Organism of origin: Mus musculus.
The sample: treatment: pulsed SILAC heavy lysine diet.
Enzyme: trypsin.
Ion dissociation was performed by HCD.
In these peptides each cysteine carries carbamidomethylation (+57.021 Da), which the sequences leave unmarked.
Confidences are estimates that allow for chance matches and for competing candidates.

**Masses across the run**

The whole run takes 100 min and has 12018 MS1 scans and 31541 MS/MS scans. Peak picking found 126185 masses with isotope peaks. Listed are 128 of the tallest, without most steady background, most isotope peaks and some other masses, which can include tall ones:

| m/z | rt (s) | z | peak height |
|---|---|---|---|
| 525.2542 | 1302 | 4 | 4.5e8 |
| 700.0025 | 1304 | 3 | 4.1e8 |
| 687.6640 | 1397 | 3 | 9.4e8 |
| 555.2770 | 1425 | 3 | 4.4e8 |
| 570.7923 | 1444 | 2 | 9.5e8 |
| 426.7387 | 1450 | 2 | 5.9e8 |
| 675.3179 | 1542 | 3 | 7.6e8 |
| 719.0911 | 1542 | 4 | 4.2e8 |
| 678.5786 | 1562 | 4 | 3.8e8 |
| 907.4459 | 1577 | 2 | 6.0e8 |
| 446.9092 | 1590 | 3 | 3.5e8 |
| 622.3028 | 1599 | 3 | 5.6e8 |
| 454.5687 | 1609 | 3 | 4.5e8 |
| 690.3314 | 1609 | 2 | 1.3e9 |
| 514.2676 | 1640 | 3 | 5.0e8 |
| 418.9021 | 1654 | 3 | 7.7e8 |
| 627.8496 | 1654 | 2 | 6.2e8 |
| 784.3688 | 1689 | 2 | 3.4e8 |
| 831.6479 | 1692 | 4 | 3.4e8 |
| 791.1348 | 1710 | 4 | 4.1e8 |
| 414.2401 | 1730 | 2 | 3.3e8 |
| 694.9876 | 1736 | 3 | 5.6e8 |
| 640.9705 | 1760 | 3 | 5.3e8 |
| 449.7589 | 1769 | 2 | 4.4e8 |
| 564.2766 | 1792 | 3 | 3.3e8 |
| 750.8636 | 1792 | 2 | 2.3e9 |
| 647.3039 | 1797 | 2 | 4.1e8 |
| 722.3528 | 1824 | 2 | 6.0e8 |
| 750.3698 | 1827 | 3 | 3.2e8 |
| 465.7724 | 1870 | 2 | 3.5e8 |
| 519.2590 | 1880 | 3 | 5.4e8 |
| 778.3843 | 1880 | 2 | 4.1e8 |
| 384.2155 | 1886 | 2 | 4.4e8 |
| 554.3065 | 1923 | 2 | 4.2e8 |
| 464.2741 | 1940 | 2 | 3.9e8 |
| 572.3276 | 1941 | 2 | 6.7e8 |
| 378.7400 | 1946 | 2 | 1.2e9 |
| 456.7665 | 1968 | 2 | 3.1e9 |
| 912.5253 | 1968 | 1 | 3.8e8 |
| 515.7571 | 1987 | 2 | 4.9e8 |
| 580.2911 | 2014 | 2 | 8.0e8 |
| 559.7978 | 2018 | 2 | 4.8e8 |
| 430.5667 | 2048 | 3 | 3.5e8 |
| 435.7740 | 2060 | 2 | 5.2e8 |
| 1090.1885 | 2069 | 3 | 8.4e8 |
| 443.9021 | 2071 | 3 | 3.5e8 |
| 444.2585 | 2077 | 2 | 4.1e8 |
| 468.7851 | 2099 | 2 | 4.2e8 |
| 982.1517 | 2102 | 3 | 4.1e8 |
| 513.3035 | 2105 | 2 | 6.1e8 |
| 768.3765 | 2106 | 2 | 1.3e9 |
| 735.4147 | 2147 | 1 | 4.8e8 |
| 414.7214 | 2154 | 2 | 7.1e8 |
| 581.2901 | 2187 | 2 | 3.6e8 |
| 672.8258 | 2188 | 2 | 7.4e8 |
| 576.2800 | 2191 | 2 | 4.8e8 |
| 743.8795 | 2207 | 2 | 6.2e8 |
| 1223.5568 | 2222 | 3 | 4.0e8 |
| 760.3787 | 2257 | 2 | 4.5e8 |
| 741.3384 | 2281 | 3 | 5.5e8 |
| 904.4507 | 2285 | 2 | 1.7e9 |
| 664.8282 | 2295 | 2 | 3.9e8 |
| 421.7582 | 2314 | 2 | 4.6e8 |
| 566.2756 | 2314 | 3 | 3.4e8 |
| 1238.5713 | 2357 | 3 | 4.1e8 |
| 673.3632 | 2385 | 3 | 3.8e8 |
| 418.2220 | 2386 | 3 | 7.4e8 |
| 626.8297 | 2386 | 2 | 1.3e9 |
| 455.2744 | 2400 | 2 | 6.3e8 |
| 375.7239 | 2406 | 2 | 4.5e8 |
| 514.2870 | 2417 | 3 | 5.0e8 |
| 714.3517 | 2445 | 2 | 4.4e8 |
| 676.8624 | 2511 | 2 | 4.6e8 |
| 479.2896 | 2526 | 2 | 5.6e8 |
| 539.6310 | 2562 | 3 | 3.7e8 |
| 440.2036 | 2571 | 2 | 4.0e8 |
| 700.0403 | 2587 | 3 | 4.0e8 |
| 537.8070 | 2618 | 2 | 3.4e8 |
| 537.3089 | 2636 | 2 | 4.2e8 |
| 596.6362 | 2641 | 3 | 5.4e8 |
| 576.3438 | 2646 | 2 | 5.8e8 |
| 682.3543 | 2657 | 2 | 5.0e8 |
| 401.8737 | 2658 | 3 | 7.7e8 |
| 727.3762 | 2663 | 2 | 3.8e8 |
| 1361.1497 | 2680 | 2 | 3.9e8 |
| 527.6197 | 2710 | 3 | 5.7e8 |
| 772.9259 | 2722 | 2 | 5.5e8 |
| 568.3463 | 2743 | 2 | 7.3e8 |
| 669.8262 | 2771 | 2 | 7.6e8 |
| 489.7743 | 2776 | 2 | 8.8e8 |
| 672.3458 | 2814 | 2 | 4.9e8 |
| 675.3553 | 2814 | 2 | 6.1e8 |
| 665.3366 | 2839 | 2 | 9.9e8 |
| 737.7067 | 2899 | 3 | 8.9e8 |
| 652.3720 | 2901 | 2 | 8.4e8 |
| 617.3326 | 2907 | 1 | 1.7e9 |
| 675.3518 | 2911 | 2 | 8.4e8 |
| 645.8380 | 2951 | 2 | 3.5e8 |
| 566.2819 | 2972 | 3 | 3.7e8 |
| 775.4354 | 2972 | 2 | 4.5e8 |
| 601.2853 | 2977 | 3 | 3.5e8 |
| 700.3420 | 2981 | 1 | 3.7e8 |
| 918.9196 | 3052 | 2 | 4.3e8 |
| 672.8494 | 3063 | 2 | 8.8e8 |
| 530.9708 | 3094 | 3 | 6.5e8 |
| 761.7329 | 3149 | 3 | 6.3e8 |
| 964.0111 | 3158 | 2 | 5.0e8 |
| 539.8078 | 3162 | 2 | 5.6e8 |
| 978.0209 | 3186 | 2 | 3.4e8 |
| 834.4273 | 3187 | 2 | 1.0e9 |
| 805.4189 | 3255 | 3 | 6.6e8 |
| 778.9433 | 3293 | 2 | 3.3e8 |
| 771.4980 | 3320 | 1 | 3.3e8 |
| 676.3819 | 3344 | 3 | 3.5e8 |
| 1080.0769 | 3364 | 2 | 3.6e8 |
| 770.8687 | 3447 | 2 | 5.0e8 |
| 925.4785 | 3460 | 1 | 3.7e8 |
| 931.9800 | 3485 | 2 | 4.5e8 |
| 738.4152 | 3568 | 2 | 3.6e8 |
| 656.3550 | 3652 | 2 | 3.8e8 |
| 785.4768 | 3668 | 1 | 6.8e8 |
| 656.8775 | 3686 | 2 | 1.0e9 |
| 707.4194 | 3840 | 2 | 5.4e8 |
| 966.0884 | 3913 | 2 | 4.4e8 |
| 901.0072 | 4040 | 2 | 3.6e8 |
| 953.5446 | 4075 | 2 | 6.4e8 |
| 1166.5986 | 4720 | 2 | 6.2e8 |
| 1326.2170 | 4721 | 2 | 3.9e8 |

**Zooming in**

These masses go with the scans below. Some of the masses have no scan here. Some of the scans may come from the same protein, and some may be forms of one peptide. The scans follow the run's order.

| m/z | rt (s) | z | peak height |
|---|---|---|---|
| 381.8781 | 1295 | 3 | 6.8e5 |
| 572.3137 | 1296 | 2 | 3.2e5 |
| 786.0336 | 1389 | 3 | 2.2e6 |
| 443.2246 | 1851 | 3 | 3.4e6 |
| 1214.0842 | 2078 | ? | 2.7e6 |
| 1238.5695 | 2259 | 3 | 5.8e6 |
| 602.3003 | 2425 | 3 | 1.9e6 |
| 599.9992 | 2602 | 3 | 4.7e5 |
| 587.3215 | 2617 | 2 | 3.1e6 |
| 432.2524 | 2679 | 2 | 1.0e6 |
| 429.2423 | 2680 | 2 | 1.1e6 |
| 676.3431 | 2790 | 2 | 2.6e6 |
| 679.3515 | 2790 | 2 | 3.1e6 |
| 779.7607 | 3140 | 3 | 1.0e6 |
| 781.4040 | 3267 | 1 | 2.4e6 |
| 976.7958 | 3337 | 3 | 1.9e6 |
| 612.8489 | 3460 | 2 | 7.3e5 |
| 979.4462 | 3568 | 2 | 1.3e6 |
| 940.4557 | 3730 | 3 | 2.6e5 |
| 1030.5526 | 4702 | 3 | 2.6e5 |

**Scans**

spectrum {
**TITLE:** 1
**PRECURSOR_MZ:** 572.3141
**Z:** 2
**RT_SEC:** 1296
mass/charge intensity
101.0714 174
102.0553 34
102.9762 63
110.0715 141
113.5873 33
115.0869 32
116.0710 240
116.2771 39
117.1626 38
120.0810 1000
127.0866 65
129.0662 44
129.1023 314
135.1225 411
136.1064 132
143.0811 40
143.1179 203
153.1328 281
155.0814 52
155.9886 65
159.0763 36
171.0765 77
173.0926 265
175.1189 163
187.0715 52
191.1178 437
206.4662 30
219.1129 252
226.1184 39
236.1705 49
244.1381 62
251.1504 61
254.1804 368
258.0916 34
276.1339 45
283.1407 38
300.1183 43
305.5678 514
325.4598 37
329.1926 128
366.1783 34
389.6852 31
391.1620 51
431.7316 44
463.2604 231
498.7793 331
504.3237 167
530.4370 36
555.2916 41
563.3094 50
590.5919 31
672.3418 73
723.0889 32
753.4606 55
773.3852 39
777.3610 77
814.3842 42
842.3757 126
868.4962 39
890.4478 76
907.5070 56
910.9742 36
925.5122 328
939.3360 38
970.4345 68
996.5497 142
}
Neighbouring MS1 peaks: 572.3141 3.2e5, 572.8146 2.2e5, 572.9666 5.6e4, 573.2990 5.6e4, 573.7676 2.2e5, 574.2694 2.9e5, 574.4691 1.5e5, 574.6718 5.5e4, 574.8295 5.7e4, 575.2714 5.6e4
Assignments: 153.1328: y1 +K[Label:13C(6)]; 254.1804: y2 +T; 504.3237: y4 +HL; 753.4606: y6 +K[Label:13C(6)]D; 868.4962: y7 +D; 925.5122: y8 +G; 463.2604: y8++; 996.5497: y9 +A; 498.7793: y9++; 219.1129: b2 +FA; 276.1339: b3 +G; 391.1620: b4 +D; 777.3610: b7 +K[Label:13C(6)]DH; 890.4478: b8 +L; 135.1225: y1-H2O; 136.1064: y1-NH3; 236.1705: y2-H2O; 907.5070: y8-H2O; 191.1178: a2; 563.3094: precursor-H2O++; 101.0714: int(AG-CO); 129.0662: int(AG); 251.1504: int(HL); 366.1783: int(DHL); 110.0715: imm. H; 120.0810: imm. F
Top candidate: FAGDK[Label:13C(6)]DHLTK[Label:13C(6)] [confident, 99%]

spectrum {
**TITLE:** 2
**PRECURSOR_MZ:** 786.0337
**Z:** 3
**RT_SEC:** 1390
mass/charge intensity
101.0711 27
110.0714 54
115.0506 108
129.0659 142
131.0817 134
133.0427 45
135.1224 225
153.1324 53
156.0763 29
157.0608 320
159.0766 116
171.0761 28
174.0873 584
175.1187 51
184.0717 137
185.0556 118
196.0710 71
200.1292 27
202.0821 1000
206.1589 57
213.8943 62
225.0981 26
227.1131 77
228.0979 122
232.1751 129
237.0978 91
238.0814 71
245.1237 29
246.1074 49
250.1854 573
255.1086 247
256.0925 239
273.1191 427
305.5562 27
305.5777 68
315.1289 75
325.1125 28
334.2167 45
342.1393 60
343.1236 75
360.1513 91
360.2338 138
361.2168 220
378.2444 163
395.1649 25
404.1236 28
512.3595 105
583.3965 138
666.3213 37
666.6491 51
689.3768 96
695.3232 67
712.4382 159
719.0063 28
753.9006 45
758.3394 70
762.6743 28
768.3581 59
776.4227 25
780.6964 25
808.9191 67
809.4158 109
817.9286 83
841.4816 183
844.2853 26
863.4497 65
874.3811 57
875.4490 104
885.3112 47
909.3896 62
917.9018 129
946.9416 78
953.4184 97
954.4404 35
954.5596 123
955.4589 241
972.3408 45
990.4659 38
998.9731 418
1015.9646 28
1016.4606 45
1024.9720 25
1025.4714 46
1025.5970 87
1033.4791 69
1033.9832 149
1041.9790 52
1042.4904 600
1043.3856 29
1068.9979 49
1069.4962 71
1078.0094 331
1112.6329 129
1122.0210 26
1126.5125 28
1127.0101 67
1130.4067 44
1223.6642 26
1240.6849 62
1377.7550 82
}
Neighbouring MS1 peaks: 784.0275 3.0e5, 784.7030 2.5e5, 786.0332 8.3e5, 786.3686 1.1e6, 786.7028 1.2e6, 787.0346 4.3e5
Assignments: 153.1324: y1 +K[Label:13C(6)]; 250.1854: y2 +P; 378.2444: y3 +Q; 512.3595: y4 +K[Label:13C(6)]; 583.3965: y5 +A; 712.4382: y6 +E; 841.4816: y7 +E; 954.5596: y8 +L; 1025.5970: y9 +A; 1112.6329: y10 +S; 1240.6849: y11 +Q; 1377.7550: y12 +H; 689.3768: y12++; 753.9006: y13++ +E; 817.9286: y14++ +Q; 875.4490: y15++ +D; 955.4589: y16++ +C; 998.9731: y17++ +S; 1042.4904: y18++ +S; 695.3232: y18+++; 1078.0094: y19++ +A; 719.0063: y19+++; 202.0821: b2 +NS; 273.1191: b3 +A; 360.1513: b4 +S; 135.1224: y1-H2O; 232.1751: y2-H2O; 360.2338: y3-H2O; 361.2168: y3-NH3; 1223.6642: y11-NH3; 808.9191: y14-H2O++; 809.4158: y14-NH3++; 946.9416: y16-NH3++; 990.4659: y17-NH3++; 1033.4791: y18-H2O++; 1033.9832: y18-NH3++; 1068.9979: y19-H2O++; 1069.4962: y19-NH3++; 184.0717: b2-H2O; 185.0556: b2-NH3; 255.1086: b3-H2O; 256.0925: b3-NH3; 342.1393: b4-H2O; 343.1236: b4-NH3; 174.0873: a2; 245.1237: a3; 131.0817: int(SA-CO); 159.0766: int(SA); 206.1589: int(AK[Label:13C(6)]); 228.0979: int(SAS-H2O); 246.1074: int(SAS); 334.2167: int(AK[Label:13C(6)]Q); 395.1649: int(QEH); 404.1236: int(CDQ); 101.0711: imm. Q; 110.0714: imm. H; 133.0427: imm. C(cam)
Top candidate: NSASSCDQEHQSALEEAK[Label:13C(6)]QPK[Label:13C(6)] [confident, 99%]

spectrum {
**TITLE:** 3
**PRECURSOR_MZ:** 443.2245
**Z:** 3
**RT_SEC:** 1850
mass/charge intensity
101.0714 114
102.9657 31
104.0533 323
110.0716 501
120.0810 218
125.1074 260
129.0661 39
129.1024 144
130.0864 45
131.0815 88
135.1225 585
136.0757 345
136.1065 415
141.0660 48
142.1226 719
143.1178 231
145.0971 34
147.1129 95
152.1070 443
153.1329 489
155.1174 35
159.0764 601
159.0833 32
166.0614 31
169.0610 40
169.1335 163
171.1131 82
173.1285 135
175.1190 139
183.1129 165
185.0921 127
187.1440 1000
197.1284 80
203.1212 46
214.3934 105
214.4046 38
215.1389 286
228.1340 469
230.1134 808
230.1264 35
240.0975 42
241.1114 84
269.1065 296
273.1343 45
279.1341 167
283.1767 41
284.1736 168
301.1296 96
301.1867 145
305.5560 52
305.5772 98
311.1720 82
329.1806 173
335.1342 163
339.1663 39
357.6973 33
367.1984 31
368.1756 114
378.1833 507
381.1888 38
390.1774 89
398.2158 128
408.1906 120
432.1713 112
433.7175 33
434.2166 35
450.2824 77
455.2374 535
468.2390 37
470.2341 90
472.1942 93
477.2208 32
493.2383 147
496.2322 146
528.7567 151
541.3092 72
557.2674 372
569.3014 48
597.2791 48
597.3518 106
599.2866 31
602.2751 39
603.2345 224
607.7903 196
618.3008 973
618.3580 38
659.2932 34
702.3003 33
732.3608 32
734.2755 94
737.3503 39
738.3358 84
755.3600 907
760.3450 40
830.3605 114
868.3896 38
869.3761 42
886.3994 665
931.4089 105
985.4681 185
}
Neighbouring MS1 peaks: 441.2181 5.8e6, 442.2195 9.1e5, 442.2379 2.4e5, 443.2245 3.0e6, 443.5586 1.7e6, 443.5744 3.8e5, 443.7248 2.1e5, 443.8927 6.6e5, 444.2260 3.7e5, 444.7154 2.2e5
Assignments: 153.1329: y1 +K[Label:13C(6)]; 284.1736: y2 +M; 398.2158: y3 +N; 455.2374: y4 +G; 618.3008: y5 +Y; 755.3600: y6 +H; 378.1833: y6++; 886.3994: y7 +M; 985.4681: y8 +V; 493.2383: y8++; 528.7567: y9++ +A; 557.2674: y10++ +G; 607.7903: y11++ +T; 215.1389: b2 +LT; 135.1225: y1-H2O; 136.1065: y1-NH3; 381.1888: y3-NH3; 738.3358: y6-NH3; 869.3761: y7-NH3; 197.1284: b2-H2O; 187.1440: a2; 101.0714: int(GA-CO); 129.0661: int(GA); 131.0815: int(TG-CO); 141.0660: int(TG-H2O); 143.1178: int(AV-CO); 159.0764: int(TG); 171.1131: int(AV); 228.1340: int(GAV); 230.1134: int(TGA); 241.1114: int(MH-CO); 269.1065: int(MH); 273.1343: int(HY-CO); 301.1296: int(HY); 329.1806: int(TGAV); 335.1342: int(YGN); 368.1756: int(VMH); 432.1713: int(MHY); 472.1942: int(HYGN); 104.0533: imm. M; 110.0716: imm. H; 136.0757: imm. Y
Top candidate: LTGAVMHYGNMK[Label:13C(6)] [confident, 99%]

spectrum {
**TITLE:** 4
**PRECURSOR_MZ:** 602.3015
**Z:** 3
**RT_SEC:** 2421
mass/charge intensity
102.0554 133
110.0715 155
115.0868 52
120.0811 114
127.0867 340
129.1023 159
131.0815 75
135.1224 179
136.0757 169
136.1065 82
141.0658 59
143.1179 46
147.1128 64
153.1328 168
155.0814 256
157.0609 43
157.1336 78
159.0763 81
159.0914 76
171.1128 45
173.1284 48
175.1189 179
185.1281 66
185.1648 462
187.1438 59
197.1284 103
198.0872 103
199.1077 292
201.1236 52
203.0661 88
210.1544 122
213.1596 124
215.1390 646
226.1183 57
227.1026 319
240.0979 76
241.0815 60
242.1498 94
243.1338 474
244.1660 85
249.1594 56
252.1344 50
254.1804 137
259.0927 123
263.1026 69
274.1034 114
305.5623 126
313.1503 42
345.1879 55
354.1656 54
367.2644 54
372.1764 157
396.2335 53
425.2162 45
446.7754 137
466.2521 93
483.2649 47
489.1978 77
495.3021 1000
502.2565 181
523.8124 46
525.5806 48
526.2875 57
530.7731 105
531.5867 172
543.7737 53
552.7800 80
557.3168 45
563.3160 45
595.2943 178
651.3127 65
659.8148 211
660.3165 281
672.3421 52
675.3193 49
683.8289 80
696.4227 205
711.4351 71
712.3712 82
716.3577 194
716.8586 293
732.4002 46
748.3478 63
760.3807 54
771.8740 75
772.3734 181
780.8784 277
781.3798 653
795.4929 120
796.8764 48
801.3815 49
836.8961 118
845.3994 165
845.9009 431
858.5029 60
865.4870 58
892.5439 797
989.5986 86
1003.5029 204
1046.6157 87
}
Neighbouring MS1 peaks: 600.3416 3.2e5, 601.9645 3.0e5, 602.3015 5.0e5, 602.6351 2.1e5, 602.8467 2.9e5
Assignments: 153.1328: y1 +K[Label:13C(6)]; 210.1544: y2 +G; 396.2335: y3 +W; 483.2649: y4 +S; 712.3712: y6 +TQ; 425.2162: y7++ +H; 1003.5029: y9 +PG; 502.2565: y9++; 552.7800: y10++ +T; 683.8289: y12++ +FD; 748.3478: y13++ +E; 796.8764: y14++ +P; 531.5867: y14+++; 213.1596: b2 +VI; 135.1224: y1-H2O; 136.1065: y1-NH3; 543.7737: y10-H2O++; 675.3193: y12-NH3++; 185.1648: a2; 102.0554: imm. E; 110.0715: imm. H; 120.0811: imm. F; 159.0914: imm. W
Top candidate: VIPEFDTPGHTQSWGK[Label:13C(6)] [fairly confident, 95%]

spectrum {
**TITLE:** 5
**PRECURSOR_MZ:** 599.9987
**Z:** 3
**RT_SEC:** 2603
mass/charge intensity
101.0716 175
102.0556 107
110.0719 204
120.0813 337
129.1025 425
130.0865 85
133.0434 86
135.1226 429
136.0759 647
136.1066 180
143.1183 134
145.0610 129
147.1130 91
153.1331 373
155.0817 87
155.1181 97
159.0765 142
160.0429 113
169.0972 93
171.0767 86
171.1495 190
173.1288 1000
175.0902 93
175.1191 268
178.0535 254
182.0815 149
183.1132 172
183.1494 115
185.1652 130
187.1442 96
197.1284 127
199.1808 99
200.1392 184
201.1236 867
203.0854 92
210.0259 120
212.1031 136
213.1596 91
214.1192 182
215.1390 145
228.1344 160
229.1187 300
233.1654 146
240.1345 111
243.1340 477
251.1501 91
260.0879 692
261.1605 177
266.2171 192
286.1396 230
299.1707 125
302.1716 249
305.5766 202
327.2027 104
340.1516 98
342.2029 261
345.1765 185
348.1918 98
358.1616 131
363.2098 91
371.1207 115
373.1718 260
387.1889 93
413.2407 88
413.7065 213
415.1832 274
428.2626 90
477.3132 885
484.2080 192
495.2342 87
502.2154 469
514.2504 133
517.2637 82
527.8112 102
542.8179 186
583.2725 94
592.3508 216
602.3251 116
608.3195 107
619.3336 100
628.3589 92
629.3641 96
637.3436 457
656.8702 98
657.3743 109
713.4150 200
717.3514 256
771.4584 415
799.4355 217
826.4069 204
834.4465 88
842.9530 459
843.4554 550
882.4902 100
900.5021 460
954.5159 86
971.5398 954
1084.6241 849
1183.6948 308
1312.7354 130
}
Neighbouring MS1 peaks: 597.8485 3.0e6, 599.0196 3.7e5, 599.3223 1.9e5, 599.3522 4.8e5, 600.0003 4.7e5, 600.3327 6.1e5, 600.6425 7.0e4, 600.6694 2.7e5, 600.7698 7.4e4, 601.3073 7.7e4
Assignments: 153.1331: y1 +K[Label:13C(6)]; 266.2171: y2 +L; 477.3132: y4 +PN; 637.3436: y5 +C; 771.4584: y6 +K[Label:13C(6)]; 900.5021: y7 +E; 971.5398: y8 +A; 1084.6241: y9 +L; 542.8179: y9++; 1183.6948: y10 +V; 592.3508: y10++; 1312.7354: y11 +E; 656.8702: y11++; 713.4150: y12++ +L; 799.4355: y14++ +GD; 842.9530: y15++ +S; 201.1236: b2 +IS; 373.1718: b4 +GD; 135.1226: y1-H2O; 136.1066: y1-NH3; 882.4902: y7-H2O; 954.5159: y8-NH3; 834.4465: y15-NH3++; 183.1132: b2-H2O; 240.1345: b3-H2O; 173.1288: a2; 345.1765: a4; 145.0610: int(SG); 185.1652: int(VL-CO); 200.1392: int(NL-CO); 212.1031: int(PN); 213.1596: int(VL); 215.1390: int(LE-CO); 228.1344: int(NL); 229.1187: int(DL); 243.1340: int(LE); 260.0879: int(SGD); 286.1396: int(GDL); 340.1516: int(DLE-H2O); 342.2029: int(LEV); 358.1616: int(DLE); 413.2407: int(EVLA); 415.1832: int(GDLE); 495.2342: int(AEK[Label:13C(6)]C); 102.0556: imm. E; 133.0434: imm. C(cam); 657.3743: y11++ isotope; 843.4554: y15++ isotope
Top candidate: ISGDLEVLAEK[Label:13C(6)]CPNLK[Label:13C(6)] [confident, 99%]

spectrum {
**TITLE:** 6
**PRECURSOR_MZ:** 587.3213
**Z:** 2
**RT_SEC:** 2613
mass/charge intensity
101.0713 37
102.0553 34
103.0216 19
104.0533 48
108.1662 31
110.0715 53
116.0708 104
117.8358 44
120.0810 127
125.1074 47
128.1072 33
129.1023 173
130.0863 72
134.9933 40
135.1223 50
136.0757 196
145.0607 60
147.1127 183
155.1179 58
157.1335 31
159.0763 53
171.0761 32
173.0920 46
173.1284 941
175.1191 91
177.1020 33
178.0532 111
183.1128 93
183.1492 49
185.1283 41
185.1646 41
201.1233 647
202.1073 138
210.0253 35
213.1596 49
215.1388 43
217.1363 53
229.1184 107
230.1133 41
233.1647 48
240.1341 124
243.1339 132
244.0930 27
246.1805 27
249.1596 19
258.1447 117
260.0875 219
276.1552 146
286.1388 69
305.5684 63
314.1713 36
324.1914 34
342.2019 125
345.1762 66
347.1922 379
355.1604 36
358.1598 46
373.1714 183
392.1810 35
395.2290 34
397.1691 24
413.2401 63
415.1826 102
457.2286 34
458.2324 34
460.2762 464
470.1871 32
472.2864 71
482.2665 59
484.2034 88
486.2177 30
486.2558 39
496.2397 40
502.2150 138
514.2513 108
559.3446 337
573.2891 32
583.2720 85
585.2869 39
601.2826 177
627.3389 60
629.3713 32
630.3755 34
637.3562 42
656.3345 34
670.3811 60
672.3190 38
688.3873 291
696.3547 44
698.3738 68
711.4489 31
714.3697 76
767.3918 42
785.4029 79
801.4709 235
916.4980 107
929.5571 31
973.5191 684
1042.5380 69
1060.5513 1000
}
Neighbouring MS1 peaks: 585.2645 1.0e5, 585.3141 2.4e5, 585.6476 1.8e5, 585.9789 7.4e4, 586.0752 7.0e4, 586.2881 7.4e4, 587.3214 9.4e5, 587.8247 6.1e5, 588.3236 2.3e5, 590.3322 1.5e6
Compared with scan 5, this peptide measures about 624.35 Da lighter. Shared peaks include scan 5's b2 and b4. Moved by the same mass: scan 5's y6 to 147.1127 (y1 here), y7 to 276.1552 (y2 here), y8 to 347.1922 (y3 here), y9 to 460.2762 (y4 here), y10 to 559.3446 (y5 here).
Assignments: 147.1127: y1 +K; 276.1552: y2 +E; 347.1922: y3 +A; 460.2762: y4 +L; 559.3446: y5 +V; 688.3873: y6 +E; 801.4709: y7 +L; 916.4980: y8 +D; 973.5191: y9 +G; 1060.5513: y10 +S; 201.1233: b2 +IS; 258.1447: b3 +G; 373.1714: b4 +D; 486.2558: b5 +L; 714.3697: b7 +EV; 129.1023: y1-H2O; 130.0863: y1-NH3; 670.3811: y6-H2O; 1042.5380: y10-H2O; 183.1128: b2-H2O; 240.1341: b3-H2O; 355.1604: b4-H2O; 696.3547: b7-H2O; 173.1284: a2; 345.1762: a4; 145.0607: int(SG); 157.1335: int(LA-CO); 185.1283: int(LA); 185.1646: int(VL-CO); 213.1596: int(VL); 215.1388: int(LE-CO); 229.1184: int(DL); 243.1339: int(LE); 260.0875: int(SGD); 286.1388: int(GDL); 314.1713: int(LAE); 324.1914: int(LEV-H2O); 342.2019: int(LEV); 358.1598: int(DLE); 413.2401: int(EVLA); 415.1826: int(GDLE); 457.2286: int(DLEV); 102.0553: imm. E
Top candidate: ISGDLEVLAEK [confident, 99%]

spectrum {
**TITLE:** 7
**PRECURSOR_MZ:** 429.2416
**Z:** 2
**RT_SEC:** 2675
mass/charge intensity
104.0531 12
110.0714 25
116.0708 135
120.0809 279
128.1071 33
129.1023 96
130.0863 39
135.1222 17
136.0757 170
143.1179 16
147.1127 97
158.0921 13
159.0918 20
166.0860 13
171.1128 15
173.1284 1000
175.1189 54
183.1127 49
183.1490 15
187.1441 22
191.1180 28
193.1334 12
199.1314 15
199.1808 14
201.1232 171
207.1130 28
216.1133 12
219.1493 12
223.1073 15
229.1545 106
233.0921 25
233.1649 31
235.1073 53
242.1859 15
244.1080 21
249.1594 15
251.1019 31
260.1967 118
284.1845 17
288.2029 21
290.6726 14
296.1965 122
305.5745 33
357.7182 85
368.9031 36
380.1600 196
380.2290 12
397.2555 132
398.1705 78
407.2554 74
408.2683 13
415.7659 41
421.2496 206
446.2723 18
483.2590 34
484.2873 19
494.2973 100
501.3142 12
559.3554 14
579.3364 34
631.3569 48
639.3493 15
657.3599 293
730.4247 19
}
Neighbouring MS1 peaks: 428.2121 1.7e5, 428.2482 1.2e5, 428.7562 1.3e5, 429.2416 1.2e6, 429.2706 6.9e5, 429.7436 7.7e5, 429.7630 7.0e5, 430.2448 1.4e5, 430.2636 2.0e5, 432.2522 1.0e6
Assignments: 147.1127: y1 +K; 260.1967: y2 +I; 494.2973: y4 +SF; 657.3599: y5 +Y; 201.1232: b2 +SL; 129.1023: y1-H2O; 130.0863: y1-NH3; 242.1859: y2-H2O; 639.3493: y5-H2O; 183.1127: b2-H2O; 173.1284: a2; 207.1130: int(SF-CO); 223.1073: int(YS-CO); 233.0921: int(YS-H2O); 235.1073: int(SF); 251.1019: int(YS); 380.1600: int(YSF-H2O); 398.1705: int(YSF); 120.0809: imm. F; 136.0757: imm. Y
Top candidate: SLYSFIK [confident, 99%]

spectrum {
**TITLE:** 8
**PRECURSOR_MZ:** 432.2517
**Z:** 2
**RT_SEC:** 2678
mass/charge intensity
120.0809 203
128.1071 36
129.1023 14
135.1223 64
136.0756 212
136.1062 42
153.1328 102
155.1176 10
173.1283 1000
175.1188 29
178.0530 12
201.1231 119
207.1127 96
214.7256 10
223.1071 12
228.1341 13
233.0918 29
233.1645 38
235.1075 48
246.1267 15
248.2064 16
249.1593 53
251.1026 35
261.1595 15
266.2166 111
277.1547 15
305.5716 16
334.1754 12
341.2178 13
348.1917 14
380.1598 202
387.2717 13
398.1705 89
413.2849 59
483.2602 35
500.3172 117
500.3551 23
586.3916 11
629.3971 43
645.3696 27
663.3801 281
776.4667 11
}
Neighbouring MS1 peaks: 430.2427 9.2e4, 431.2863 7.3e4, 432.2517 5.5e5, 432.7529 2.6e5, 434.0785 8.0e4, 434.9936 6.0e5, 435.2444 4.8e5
Relative to scan 7, the neutral mass is about 6.02 Da heavier. Recurring here: scan 7's b2. Moved by the same mass: scan 7's y1 to 153.1328, y2 to 266.2166, y4 to 500.3172, y5 to 663.3801.
Assignments: 153.1328: y1 +K[Label:13C(6)]; 266.2166: y2 +I; 413.2849: y3 +F; 500.3172: y4 +S; 663.3801: y5 +Y; 776.4667: y6 +L; 201.1231: b2 +SL; 135.1223: y1-H2O; 136.1062: y1-NH3; 248.2064: y2-H2O; 645.3696: y5-H2O; 173.1283: a2; 207.1127: int(SF-CO); 223.1071: int(YS-CO); 233.0918: int(YS-H2O); 233.1645: int(FI-CO); 235.1075: int(SF); 249.1593: int(LY-CO); 251.1026: int(YS); 261.1595: int(FI); 277.1547: int(LY); 348.1917: int(SFI); 380.1598: int(YSF-H2O); 398.1705: int(YSF); 120.0809: imm. F; 136.0756: imm. Y
Top candidate: SLYSFIK[Label:13C(6)] [confident, 99%]

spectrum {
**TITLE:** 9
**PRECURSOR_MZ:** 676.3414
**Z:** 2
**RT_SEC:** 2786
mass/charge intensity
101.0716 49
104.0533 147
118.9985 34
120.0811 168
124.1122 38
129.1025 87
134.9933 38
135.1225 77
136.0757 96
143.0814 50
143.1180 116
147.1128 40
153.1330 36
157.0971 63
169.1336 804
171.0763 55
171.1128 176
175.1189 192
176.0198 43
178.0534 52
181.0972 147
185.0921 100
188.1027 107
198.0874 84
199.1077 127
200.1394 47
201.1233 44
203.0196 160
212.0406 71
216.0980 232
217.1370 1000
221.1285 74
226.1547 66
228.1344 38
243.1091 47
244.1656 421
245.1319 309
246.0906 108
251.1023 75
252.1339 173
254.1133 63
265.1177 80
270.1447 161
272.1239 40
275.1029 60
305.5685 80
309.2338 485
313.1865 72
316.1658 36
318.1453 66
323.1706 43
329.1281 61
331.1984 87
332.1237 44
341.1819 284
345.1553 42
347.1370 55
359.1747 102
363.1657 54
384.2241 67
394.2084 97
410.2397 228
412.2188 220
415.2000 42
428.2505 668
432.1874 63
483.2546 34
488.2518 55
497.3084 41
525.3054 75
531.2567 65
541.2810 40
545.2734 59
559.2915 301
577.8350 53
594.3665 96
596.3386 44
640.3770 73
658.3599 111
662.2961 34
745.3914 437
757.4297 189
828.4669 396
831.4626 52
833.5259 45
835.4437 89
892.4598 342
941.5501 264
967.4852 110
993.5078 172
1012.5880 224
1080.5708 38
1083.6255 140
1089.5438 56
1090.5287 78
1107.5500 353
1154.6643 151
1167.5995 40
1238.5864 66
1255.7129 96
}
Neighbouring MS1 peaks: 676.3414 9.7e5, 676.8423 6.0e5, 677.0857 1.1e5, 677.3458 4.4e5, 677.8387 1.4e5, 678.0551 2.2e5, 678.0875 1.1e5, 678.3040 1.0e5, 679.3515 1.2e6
Assignments: 147.1128: y1 +K; 244.1656: y2 +P; 331.1984: y3 +S; 428.2505: y4 +P; 559.2915: y5 +M; 658.3599: y6 +V; 745.3914: y7 +S; 892.4598: y8 +F; 993.5078: y9 +T; 1107.5500: y10 +N; 1238.5864: y11 +M; 245.1319: b2 +IM; 359.1747: b3 +N; 129.1025: y1-H2O; 226.1547: y2-H2O; 313.1865: y3-H2O; 410.2397: y4-H2O; 541.2810: y5-H2O; 488.2518: y9-H2O++; 1089.5438: y10-H2O; 545.2734: y10-H2O++; 217.1370: a2; 318.1453: int(SVM); 329.1281: int(MNT-H2O); 345.1553: int(NTF-H2O); 347.1370: int(MNT); 363.1657: int(NTF); 415.2000: int(SVMP); 104.0533: imm. M; 120.0811: imm. F
Top candidate: IMNTFSVMPSPK [confident, 99%]

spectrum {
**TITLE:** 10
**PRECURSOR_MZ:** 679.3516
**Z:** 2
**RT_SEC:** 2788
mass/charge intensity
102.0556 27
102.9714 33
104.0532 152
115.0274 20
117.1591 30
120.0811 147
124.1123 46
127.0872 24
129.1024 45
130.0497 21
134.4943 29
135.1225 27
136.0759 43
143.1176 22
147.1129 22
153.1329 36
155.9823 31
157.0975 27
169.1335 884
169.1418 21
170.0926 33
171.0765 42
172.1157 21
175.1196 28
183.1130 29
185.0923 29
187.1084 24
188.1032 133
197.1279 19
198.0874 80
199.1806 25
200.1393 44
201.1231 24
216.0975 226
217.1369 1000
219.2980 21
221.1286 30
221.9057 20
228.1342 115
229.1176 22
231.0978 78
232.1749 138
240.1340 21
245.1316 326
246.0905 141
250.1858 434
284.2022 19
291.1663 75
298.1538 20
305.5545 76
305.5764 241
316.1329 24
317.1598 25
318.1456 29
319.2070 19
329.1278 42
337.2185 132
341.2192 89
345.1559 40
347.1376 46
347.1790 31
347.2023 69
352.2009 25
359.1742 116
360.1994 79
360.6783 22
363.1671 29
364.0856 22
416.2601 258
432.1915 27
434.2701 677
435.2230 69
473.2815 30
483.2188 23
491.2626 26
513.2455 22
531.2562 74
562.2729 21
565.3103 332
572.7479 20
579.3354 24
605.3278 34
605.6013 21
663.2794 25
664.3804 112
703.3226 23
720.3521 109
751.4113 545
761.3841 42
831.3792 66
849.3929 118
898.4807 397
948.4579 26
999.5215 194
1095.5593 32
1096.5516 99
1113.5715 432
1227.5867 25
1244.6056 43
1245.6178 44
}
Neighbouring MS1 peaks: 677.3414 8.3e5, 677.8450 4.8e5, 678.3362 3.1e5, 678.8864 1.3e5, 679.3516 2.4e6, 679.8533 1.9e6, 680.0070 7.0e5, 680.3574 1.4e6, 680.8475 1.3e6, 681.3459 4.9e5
Relative to scan 9, this peptide measures about 6.02 Da heavier. The peaks in common include scan 9's b2 and b3. Shifted by that mass: scan 9's y1 to 153.1329, y2 to 250.1858, y3 to 337.2185, y4 to 434.2701, y5 to 565.3103.
Assignments: 153.1329: y1 +K[Label:13C(6)]; 250.1858: y2 +P; 337.2185: y3 +S; 434.2701: y4 +P; 565.3103: y5 +M; 664.3804: y6 +V; 751.4113: y7 +S; 898.4807: y8 +F; 999.5215: y9 +T; 1113.5715: y10 +N; 1244.6056: y11 +M; 245.1316: b2 +IM; 359.1742: b3 +N; 135.1225: y1-H2O; 232.1749: y2-H2O; 319.2070: y3-H2O; 416.2601: y4-H2O; 491.2626: y9-H2O++; 1095.5593: y10-H2O; 1096.5516: y10-NH3; 1227.5867: y11-NH3; 217.1369: a2; 157.0975: int(PS-CO); 185.0923: int(PS); 187.1084: int(SV); 188.1032: int(NT-CO); 198.0874: int(NT-H2O); 216.0975: int(NT); 246.0905: int(MN); 316.1329: int(MPS); 318.1456: int(SVM); 329.1278: int(MNT-H2O); 345.1559: int(NTF-H2O); 347.1376: int(MNT); 363.1671: int(NTF); 435.2230: int(TFSV); 104.0532: imm. M; 120.0811: imm. F; 1245.6178: y11 isotope
Top candidate: IMNTFSVMPSPK[Label:13C(6)] [confident, 99%]

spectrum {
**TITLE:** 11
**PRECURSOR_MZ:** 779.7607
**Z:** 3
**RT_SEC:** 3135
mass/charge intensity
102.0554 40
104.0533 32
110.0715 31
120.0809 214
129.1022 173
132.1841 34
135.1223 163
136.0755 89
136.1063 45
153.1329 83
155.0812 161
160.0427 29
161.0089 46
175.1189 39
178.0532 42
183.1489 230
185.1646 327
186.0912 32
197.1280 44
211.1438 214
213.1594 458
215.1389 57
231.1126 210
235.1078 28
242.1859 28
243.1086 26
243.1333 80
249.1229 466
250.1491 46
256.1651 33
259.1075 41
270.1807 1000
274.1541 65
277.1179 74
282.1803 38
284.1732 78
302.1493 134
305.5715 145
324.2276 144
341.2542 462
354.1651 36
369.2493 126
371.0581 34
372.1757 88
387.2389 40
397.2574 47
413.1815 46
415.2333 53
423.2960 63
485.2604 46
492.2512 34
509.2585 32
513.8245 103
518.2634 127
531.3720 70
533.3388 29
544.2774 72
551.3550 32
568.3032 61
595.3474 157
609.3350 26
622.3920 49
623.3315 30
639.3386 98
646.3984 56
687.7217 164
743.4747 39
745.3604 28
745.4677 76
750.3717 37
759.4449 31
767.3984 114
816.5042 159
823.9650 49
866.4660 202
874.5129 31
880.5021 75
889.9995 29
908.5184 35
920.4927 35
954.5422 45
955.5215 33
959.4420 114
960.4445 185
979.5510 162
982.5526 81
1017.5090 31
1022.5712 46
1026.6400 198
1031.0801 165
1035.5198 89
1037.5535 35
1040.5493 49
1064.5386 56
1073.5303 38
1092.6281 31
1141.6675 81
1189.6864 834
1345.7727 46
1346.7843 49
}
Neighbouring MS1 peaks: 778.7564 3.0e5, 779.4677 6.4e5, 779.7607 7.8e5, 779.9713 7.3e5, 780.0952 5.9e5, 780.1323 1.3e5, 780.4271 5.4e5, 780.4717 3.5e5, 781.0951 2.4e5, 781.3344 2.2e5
Assignments: 153.1329: y1 +K[Label:13C(6)]; 284.1732: y2 +M; 397.2574: y3 +I; 531.3720: y4 +K[Label:13C(6)]; 646.3984: y5 +D; 745.4677: y6 +V; 816.5042: y7 +A; 1026.6400: y9 +PL; 513.8245: y9++; 1141.6675: y10 +D; 759.4449: y13++ +NQK[Label:13C(6)]; 823.9650: y14++ +E; 880.5021: y15++ +L; 982.5526: y17++ +GF; 1031.0801: y18++ +P; 687.7217: y18+++; 277.1179: b2 +EF; 135.1223: y1-H2O; 136.1063: y1-NH3; 1022.5712: y18-NH3++; 259.1075: b2-H2O; 413.1815: b4-H2O; 102.0554: a1; 249.1229: a2; 282.1803: int(PLA); 302.1493: int(FPG); 415.2333: int(PGFL); 492.2512: int(NQK[Label:13C(6)]D); 544.2774: int(PGFLE); 104.0533: imm. M; 120.0809: imm. F
Top candidate: EFPGFLENQK[Label:13C(6)]DPLAVDK[Label:13C(6)]IMK[Label:13C(6)] [confident, 99%]

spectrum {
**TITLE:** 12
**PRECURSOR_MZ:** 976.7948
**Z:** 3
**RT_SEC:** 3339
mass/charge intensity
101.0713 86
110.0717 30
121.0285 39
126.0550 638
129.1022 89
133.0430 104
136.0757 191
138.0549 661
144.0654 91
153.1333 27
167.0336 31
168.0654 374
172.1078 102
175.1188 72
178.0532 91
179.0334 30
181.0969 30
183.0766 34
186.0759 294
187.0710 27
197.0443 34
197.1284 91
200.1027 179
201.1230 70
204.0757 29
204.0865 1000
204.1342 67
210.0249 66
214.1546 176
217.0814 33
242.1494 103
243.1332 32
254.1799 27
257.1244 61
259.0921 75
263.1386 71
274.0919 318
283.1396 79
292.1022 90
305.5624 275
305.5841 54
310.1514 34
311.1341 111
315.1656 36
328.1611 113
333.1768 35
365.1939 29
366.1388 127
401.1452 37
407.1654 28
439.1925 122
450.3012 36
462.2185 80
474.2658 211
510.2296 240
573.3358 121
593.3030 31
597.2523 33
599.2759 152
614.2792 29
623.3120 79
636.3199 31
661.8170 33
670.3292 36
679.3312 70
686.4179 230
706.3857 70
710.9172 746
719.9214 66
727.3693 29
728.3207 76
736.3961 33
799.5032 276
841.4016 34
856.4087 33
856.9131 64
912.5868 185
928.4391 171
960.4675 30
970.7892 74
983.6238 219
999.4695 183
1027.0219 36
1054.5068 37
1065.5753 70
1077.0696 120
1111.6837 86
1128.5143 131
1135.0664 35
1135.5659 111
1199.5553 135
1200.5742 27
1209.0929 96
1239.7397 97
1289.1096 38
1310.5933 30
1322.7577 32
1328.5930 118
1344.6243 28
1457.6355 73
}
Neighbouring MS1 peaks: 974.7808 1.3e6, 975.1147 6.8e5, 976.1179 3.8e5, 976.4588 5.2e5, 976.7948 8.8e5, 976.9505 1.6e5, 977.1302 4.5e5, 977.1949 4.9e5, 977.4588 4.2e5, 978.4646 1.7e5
Assignments: 204.1342: y2 +GK; 333.1768: y3 +E; 462.2185: y4 +E; 599.2759: y5 +H; 728.3207: y6 +E; 841.4016: y7 +L; 928.4391: y8 +S; 999.4695: y9 +A; 1128.5143: y10 +E; 1328.5930: y12 +EA; 1457.6355: y13 +E; 242.1494: b2 +QI; 614.2792: b5 +DQE; 679.3312: b12++; 129.1022: y1-H2O; 315.1656: y3-H2O; 1310.5933: y12-H2O; 597.2523: b5-NH3; 1054.5068: b9-NH3; 670.3292: b12-H2O++; 727.3693: b13-NH3++; 856.4087: b15-NH3++; 1289.1096: b23-H2O++; 101.0713: a1; 214.1546: a2; 970.7892: precursor-NH3+++; 110.0717: imm. H; 856.9131: b15-NH3++ isotope
Top candidate: QIDQEKSELQASLEEAEASLEHEEGK selected as M+1 [tentative, 55%] / QIDQEKSELQ[Deamidated]ASLEEAEASLEHEEGK [doubtful, 25%] / another sequence or form [doubtful, 20%]

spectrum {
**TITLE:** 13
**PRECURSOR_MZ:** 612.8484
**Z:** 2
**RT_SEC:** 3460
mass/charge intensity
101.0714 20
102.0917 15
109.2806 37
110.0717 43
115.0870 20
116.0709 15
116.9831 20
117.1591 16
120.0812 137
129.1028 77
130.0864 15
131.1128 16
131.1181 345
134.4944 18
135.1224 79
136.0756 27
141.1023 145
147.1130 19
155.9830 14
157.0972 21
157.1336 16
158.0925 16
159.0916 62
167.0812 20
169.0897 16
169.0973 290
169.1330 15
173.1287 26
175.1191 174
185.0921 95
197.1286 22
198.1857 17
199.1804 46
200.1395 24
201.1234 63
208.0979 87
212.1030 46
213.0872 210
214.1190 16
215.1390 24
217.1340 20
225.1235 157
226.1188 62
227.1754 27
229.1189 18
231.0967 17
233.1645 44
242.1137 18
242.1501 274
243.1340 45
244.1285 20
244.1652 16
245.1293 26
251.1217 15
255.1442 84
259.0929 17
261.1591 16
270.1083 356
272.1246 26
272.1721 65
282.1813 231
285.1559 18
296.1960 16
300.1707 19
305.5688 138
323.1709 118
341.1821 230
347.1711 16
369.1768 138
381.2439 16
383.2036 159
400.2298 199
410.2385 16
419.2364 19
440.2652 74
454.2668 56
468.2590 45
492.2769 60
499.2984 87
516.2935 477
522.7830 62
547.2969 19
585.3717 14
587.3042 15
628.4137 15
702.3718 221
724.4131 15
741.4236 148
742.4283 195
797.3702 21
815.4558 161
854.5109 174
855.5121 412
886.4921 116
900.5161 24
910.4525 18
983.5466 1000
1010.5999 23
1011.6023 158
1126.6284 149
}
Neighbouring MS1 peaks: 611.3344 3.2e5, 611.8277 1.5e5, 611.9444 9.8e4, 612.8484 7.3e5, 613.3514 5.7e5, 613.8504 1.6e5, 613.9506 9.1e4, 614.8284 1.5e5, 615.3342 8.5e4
Assignments: 175.1191: y1 +R; 272.1721: y2 +P; 419.2364: y3 +F; 516.2935: y4 +P; 702.3718: y5 +W; 815.4558: y6 +L; 886.4921: y7 +A; 983.5466: y8 +P; 492.2769: y8++; 242.1501: b2 +LQ; 410.2385: b4 +PA; 158.0925: y1-NH3; 255.1442: y2-NH3; 225.1235: b2-NH3; 282.1813: int(PAL); 468.2590: int(PALW); 101.0714: imm. Q; 120.0812: imm. F; 159.0916: imm. W
Top candidate: LQPALWPFPR [confident, 99%]

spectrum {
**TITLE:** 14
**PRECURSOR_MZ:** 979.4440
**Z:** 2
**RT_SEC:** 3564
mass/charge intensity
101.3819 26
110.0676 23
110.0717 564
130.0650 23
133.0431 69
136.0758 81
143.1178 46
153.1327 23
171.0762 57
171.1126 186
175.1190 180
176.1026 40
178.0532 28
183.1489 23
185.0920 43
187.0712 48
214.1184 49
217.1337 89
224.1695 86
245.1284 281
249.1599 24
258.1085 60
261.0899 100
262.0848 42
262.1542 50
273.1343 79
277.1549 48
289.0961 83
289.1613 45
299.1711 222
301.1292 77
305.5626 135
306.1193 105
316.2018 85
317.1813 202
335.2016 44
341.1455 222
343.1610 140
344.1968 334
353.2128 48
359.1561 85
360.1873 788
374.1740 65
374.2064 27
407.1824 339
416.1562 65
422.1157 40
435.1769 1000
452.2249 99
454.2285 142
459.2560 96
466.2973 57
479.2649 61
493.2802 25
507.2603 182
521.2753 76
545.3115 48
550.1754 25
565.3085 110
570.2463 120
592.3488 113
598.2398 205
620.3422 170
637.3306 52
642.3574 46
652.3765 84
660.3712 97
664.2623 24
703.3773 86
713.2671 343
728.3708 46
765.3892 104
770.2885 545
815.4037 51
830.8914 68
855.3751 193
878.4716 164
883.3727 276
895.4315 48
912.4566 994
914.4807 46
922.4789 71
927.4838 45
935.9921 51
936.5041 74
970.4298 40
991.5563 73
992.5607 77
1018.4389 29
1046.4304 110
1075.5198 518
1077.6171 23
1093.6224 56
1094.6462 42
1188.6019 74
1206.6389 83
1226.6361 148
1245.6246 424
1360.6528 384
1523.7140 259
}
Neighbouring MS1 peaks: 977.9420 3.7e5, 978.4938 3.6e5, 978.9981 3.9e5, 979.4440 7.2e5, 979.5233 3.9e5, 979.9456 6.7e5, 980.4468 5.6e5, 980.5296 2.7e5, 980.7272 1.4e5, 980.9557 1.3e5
Assignments: 175.1190: y1 +R; 289.1613: y2 +N; 452.2249: y3 +Y; 565.3085: y4 +L; 728.3708: y5 +Y; 815.4037: y6 +S; 912.4566: y7 +P; 1075.5198: y8 +Y; 1188.6019: y9 +L; 1245.6246: y10 +G; 1360.6528: y11 +D; 1523.7140: y12 +Y; 830.8914: y13++ +H; 435.1769: b3 +[Gln->pyro-Glu]-QWH; 598.2398: b4 +Y; 713.2671: b5 +D; 770.2885: b6 +G; 883.3727: b7 +L; 1046.4304: b8 +Y; 895.4315: y7-NH3; 407.1824: a3; 570.2463: a4; 855.3751: a7; 1018.4389: a8; 143.1178: int(GL-CO); 171.1126: int(GL); 185.0920: int(PS); 249.1599: int(LY-CO); 273.1343: int(HY-CO); 277.1549: int(LY); 301.1292: int(HY); 374.2064: int(LYP); 416.1562: int(HYD); 110.0717: imm. H; 136.0758: imm. Y
Top candidate: [Gln->pyro-Glu]-QWHYDGLYPSYLYNR [confident, 99%]

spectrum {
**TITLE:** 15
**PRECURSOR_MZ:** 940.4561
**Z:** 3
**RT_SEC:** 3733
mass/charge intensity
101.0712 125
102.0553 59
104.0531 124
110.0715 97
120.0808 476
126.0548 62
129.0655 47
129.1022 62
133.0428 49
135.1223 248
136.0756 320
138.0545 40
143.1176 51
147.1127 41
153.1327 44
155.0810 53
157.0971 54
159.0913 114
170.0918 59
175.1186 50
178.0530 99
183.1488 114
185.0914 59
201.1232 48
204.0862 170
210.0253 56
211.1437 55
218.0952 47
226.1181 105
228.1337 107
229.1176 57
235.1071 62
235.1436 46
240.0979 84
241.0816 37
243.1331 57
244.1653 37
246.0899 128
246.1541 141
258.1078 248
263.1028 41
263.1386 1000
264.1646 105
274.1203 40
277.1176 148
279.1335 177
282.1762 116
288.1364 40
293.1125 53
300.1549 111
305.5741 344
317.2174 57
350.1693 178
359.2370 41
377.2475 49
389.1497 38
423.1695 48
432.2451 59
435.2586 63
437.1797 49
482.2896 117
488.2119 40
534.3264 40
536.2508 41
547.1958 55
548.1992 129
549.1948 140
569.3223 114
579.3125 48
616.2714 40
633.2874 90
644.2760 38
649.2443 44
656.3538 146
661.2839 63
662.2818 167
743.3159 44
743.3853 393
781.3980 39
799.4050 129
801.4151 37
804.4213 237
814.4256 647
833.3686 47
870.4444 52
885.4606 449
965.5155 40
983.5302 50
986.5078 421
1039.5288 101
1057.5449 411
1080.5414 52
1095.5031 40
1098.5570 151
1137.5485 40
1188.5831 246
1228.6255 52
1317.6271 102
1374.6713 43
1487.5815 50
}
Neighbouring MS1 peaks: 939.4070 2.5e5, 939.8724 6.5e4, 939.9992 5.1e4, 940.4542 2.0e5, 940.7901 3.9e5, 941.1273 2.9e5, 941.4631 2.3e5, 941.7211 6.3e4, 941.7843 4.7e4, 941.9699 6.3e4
Assignments: 153.1327: y1 +K[Label:13C(6)]; 282.1762: y2 +E; 482.2896: y4 +SL; 569.3223: y5 +S; 656.3538: y6 +S; 743.3853: y7 +S; 814.4256: y8 +A; 885.4606: y9 +A; 986.5078: y10 +T; 1057.5449: y11 +A; 1188.5831: y12 +M; 1317.6271: y13 +E; 264.1646: b2 +EK[Label:13C(6)]; 377.2475: b3 +L; 799.4050: b6 +CYV; 870.4444: b7 +A; 983.5302: b8 +L; 1098.5570: b9 +D; 1374.6713: b11 +FE; 135.1223: y1-H2O; 1039.5288: y11-H2O; 246.1541: b2-H2O; 359.2370: b3-H2O; 781.3980: b6-H2O; 965.5155: b8-H2O; 1080.5414: b9-H2O; 102.0553: a1; 201.1232: int(SL); 229.1176: int(LD); 235.1071: int(DF-CO); 235.1436: int(YV-CO); 240.0979: int(EQ-H2O); 243.1331: int(LE); 258.1078: int(EQ); 263.1028: int(DF); 263.1386: int(YV); 274.1203: int(LC); 277.1176: int(FE); 300.1549: int(ALD); 389.1497: int(QEM); 423.1695: int(CYV); 437.1797: int(LCY); 536.2508: int(LCYV); 101.0712: imm. Q; 104.0531: imm. M; 120.0808: imm. F; 133.0428: imm. C(cam); 136.0756: imm. Y
Top candidate: EK[Label:13C(6)]LCYVALDFEQEMATAASSSSLEK[Label:13C(6)] [confident, 99%]

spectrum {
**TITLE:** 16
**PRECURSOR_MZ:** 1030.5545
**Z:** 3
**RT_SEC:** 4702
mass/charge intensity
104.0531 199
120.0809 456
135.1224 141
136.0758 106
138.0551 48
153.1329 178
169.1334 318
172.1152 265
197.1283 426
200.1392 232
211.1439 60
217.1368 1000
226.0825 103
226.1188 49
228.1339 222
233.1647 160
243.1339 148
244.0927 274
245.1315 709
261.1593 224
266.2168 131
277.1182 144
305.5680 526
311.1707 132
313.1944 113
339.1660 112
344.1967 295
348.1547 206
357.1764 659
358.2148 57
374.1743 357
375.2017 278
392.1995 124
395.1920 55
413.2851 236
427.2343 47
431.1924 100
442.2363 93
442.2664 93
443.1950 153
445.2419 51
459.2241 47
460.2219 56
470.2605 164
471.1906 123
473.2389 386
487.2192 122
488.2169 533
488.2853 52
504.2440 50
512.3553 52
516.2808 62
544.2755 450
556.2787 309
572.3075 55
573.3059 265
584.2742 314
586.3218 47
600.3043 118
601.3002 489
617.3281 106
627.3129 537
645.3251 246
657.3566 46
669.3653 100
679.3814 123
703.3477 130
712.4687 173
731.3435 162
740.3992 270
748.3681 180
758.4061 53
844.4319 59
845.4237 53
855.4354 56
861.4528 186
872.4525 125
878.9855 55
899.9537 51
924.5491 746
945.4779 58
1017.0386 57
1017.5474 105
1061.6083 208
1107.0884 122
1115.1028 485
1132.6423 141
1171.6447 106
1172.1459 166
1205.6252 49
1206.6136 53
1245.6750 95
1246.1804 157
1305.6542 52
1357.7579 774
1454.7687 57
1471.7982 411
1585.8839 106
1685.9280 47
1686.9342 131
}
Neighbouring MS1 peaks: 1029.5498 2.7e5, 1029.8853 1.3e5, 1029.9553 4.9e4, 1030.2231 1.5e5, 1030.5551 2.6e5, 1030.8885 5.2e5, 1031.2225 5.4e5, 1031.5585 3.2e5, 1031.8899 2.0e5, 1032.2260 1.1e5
Assignments: 153.1329: y1 +K[Label:13C(6)]; 266.2168: y2 +L; 413.2851: y3 +F; 512.3553: y4 +V; 712.4687: y6 +LS; 924.5491: y8 +PD; 1061.6083: y9 +H; 1132.6423: y10 +A; 1357.7579: y12 +PQ; 679.3814: y12++; 1471.7982: y13 +N; 1685.9280: y15 +TI; 878.9855: y16++ +A; 1017.0386: y18++ +FE; 1115.1028: y20++ +PV; 1171.6447: y21++ +L; 245.1315: b2 +ML; 374.1743: b3 +E; 488.2169: b4 +N; 601.3002: b5 +I; 748.3681: b6 +F; 861.4528: b7 +L; 135.1224: y1-H2O; 1454.7687: y13-NH3; 471.1906: b4-NH3; 584.2742: b5-NH3; 731.3435: b6-NH3; 844.4319: b7-NH3; 217.1368: a2; 460.2219: a4; 573.3059: a5; 169.1334: int(PV-CO); 197.1283: int(PV); 200.1392: int(NI-CO); 211.1439: int(LP); 226.0825: int(EN-H2O); 226.1188: int(PQ); 228.1339: int(NI); 233.1647: int(IF-CO); 243.1339: int(LE); 244.0927: int(EN); 261.1593: int(IF); 277.1182: int(FE); 339.1660: int(LEN-H2O); 344.1967: int(PVF); 348.1547: int(FEA); 357.1764: int(LEN); 358.2148: int(FLP); 375.2017: int(NIF); 470.2605: int(LENI); 473.2389: int(PVFE); 488.2853: int(NIFL); 504.2440: int(ENIF); 544.2755: int(PVFEA); 645.3251: int(PVFEAT); 104.0531: imm. M; 120.0809: imm. F; 845.4237: b7-NH3 isotope; 1017.5474: y18++ isotope; 1172.1459: y21++ isotope
Top candidate: MLENIFLPVFEATINPQAHPDLSVFLK[Label:13C(6)] [confident, 99%]

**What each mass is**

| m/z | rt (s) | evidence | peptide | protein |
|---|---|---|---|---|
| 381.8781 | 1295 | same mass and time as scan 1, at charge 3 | FAGDK[Label:13C(6)]DHLTK[Label:13C(6)] | S100a10 |
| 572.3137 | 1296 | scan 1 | FAGDK[Label:13C(6)]DHLTK[Label:13C(6)] | S100a10 |
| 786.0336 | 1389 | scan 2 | NSASSCDQEHQSALEEAK[Label:13C(6)]QPK[Label:13C(6)] | Smoc2 |
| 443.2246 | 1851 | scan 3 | LTGAVMHYGNMK[Label:13C(6)] | Myh4 (or a close relative) |
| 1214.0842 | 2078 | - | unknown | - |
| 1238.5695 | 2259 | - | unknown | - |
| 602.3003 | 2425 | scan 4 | VIPEFDTPGHTQSWGK[Label:13C(6)] | Hexb |
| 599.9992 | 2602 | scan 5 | ISGDLEVLAEK[Label:13C(6)]CPNLK[Label:13C(6)] | Anp32a (or a close relative) |
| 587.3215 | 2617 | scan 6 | ISGDLEVLAEK | Anp32a (or a close relative) |
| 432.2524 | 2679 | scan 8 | SLYSFIK[Label:13C(6)] | Anxa4 |
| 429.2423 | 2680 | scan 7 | SLYSFIK | Anxa4 |
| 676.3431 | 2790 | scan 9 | IMNTFSVMPSPK | Tubb2a (or a close relative) |
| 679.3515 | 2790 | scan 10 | IMNTFSVMPSPK[Label:13C(6)] | Tubb2a (or a close relative) |
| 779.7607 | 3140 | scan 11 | EFPGFLENQK[Label:13C(6)]DPLAVDK[Label:13C(6)]IMK[Label:13C(6)] | S100a10 |
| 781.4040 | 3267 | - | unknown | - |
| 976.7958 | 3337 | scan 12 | QIDQEKSELQASLEEAEASLEHEEGK selected as M+1 (uncertain) | Myh4, if the peptide is right |
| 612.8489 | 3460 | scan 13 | LQPALWPFPR | Hexb |
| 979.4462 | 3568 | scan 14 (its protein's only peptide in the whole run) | [Gln->pyro-Glu]-QWHYDGLYPSYLYNR | Ucma (rests on one peptide) |
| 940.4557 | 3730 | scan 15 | EK[Label:13C(6)]LCYVALDFEQEMATAASSSSLEK[Label:13C(6)] | Actb (or a close relative) |
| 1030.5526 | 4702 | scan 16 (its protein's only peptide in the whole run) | MLENIFLPVFEATINPQAHPDLSVFLK[Label:13C(6)] | Ampd1 (rests on one peptide) |

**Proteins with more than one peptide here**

- Scans 1 and 11: 2 peptides of Protein S100-A10 (S100a10, P08207). These scans cover residues 19-28 and 38-57 of its 97 residues.
- Scans 4 and 13: 2 peptides of Beta-hexosaminidase subunit beta (Hexb, P20060). These scans cover residues 31-40 and 264-279 of its 536 residues.
- Scans 5 and 6: 2 peptides of Acidic leucine-rich nuclear phosphoprotein 32 family member A (Anp32a, O35381). These scans cover residues 76-91 of its 247 residues. Each could also come from a close relative.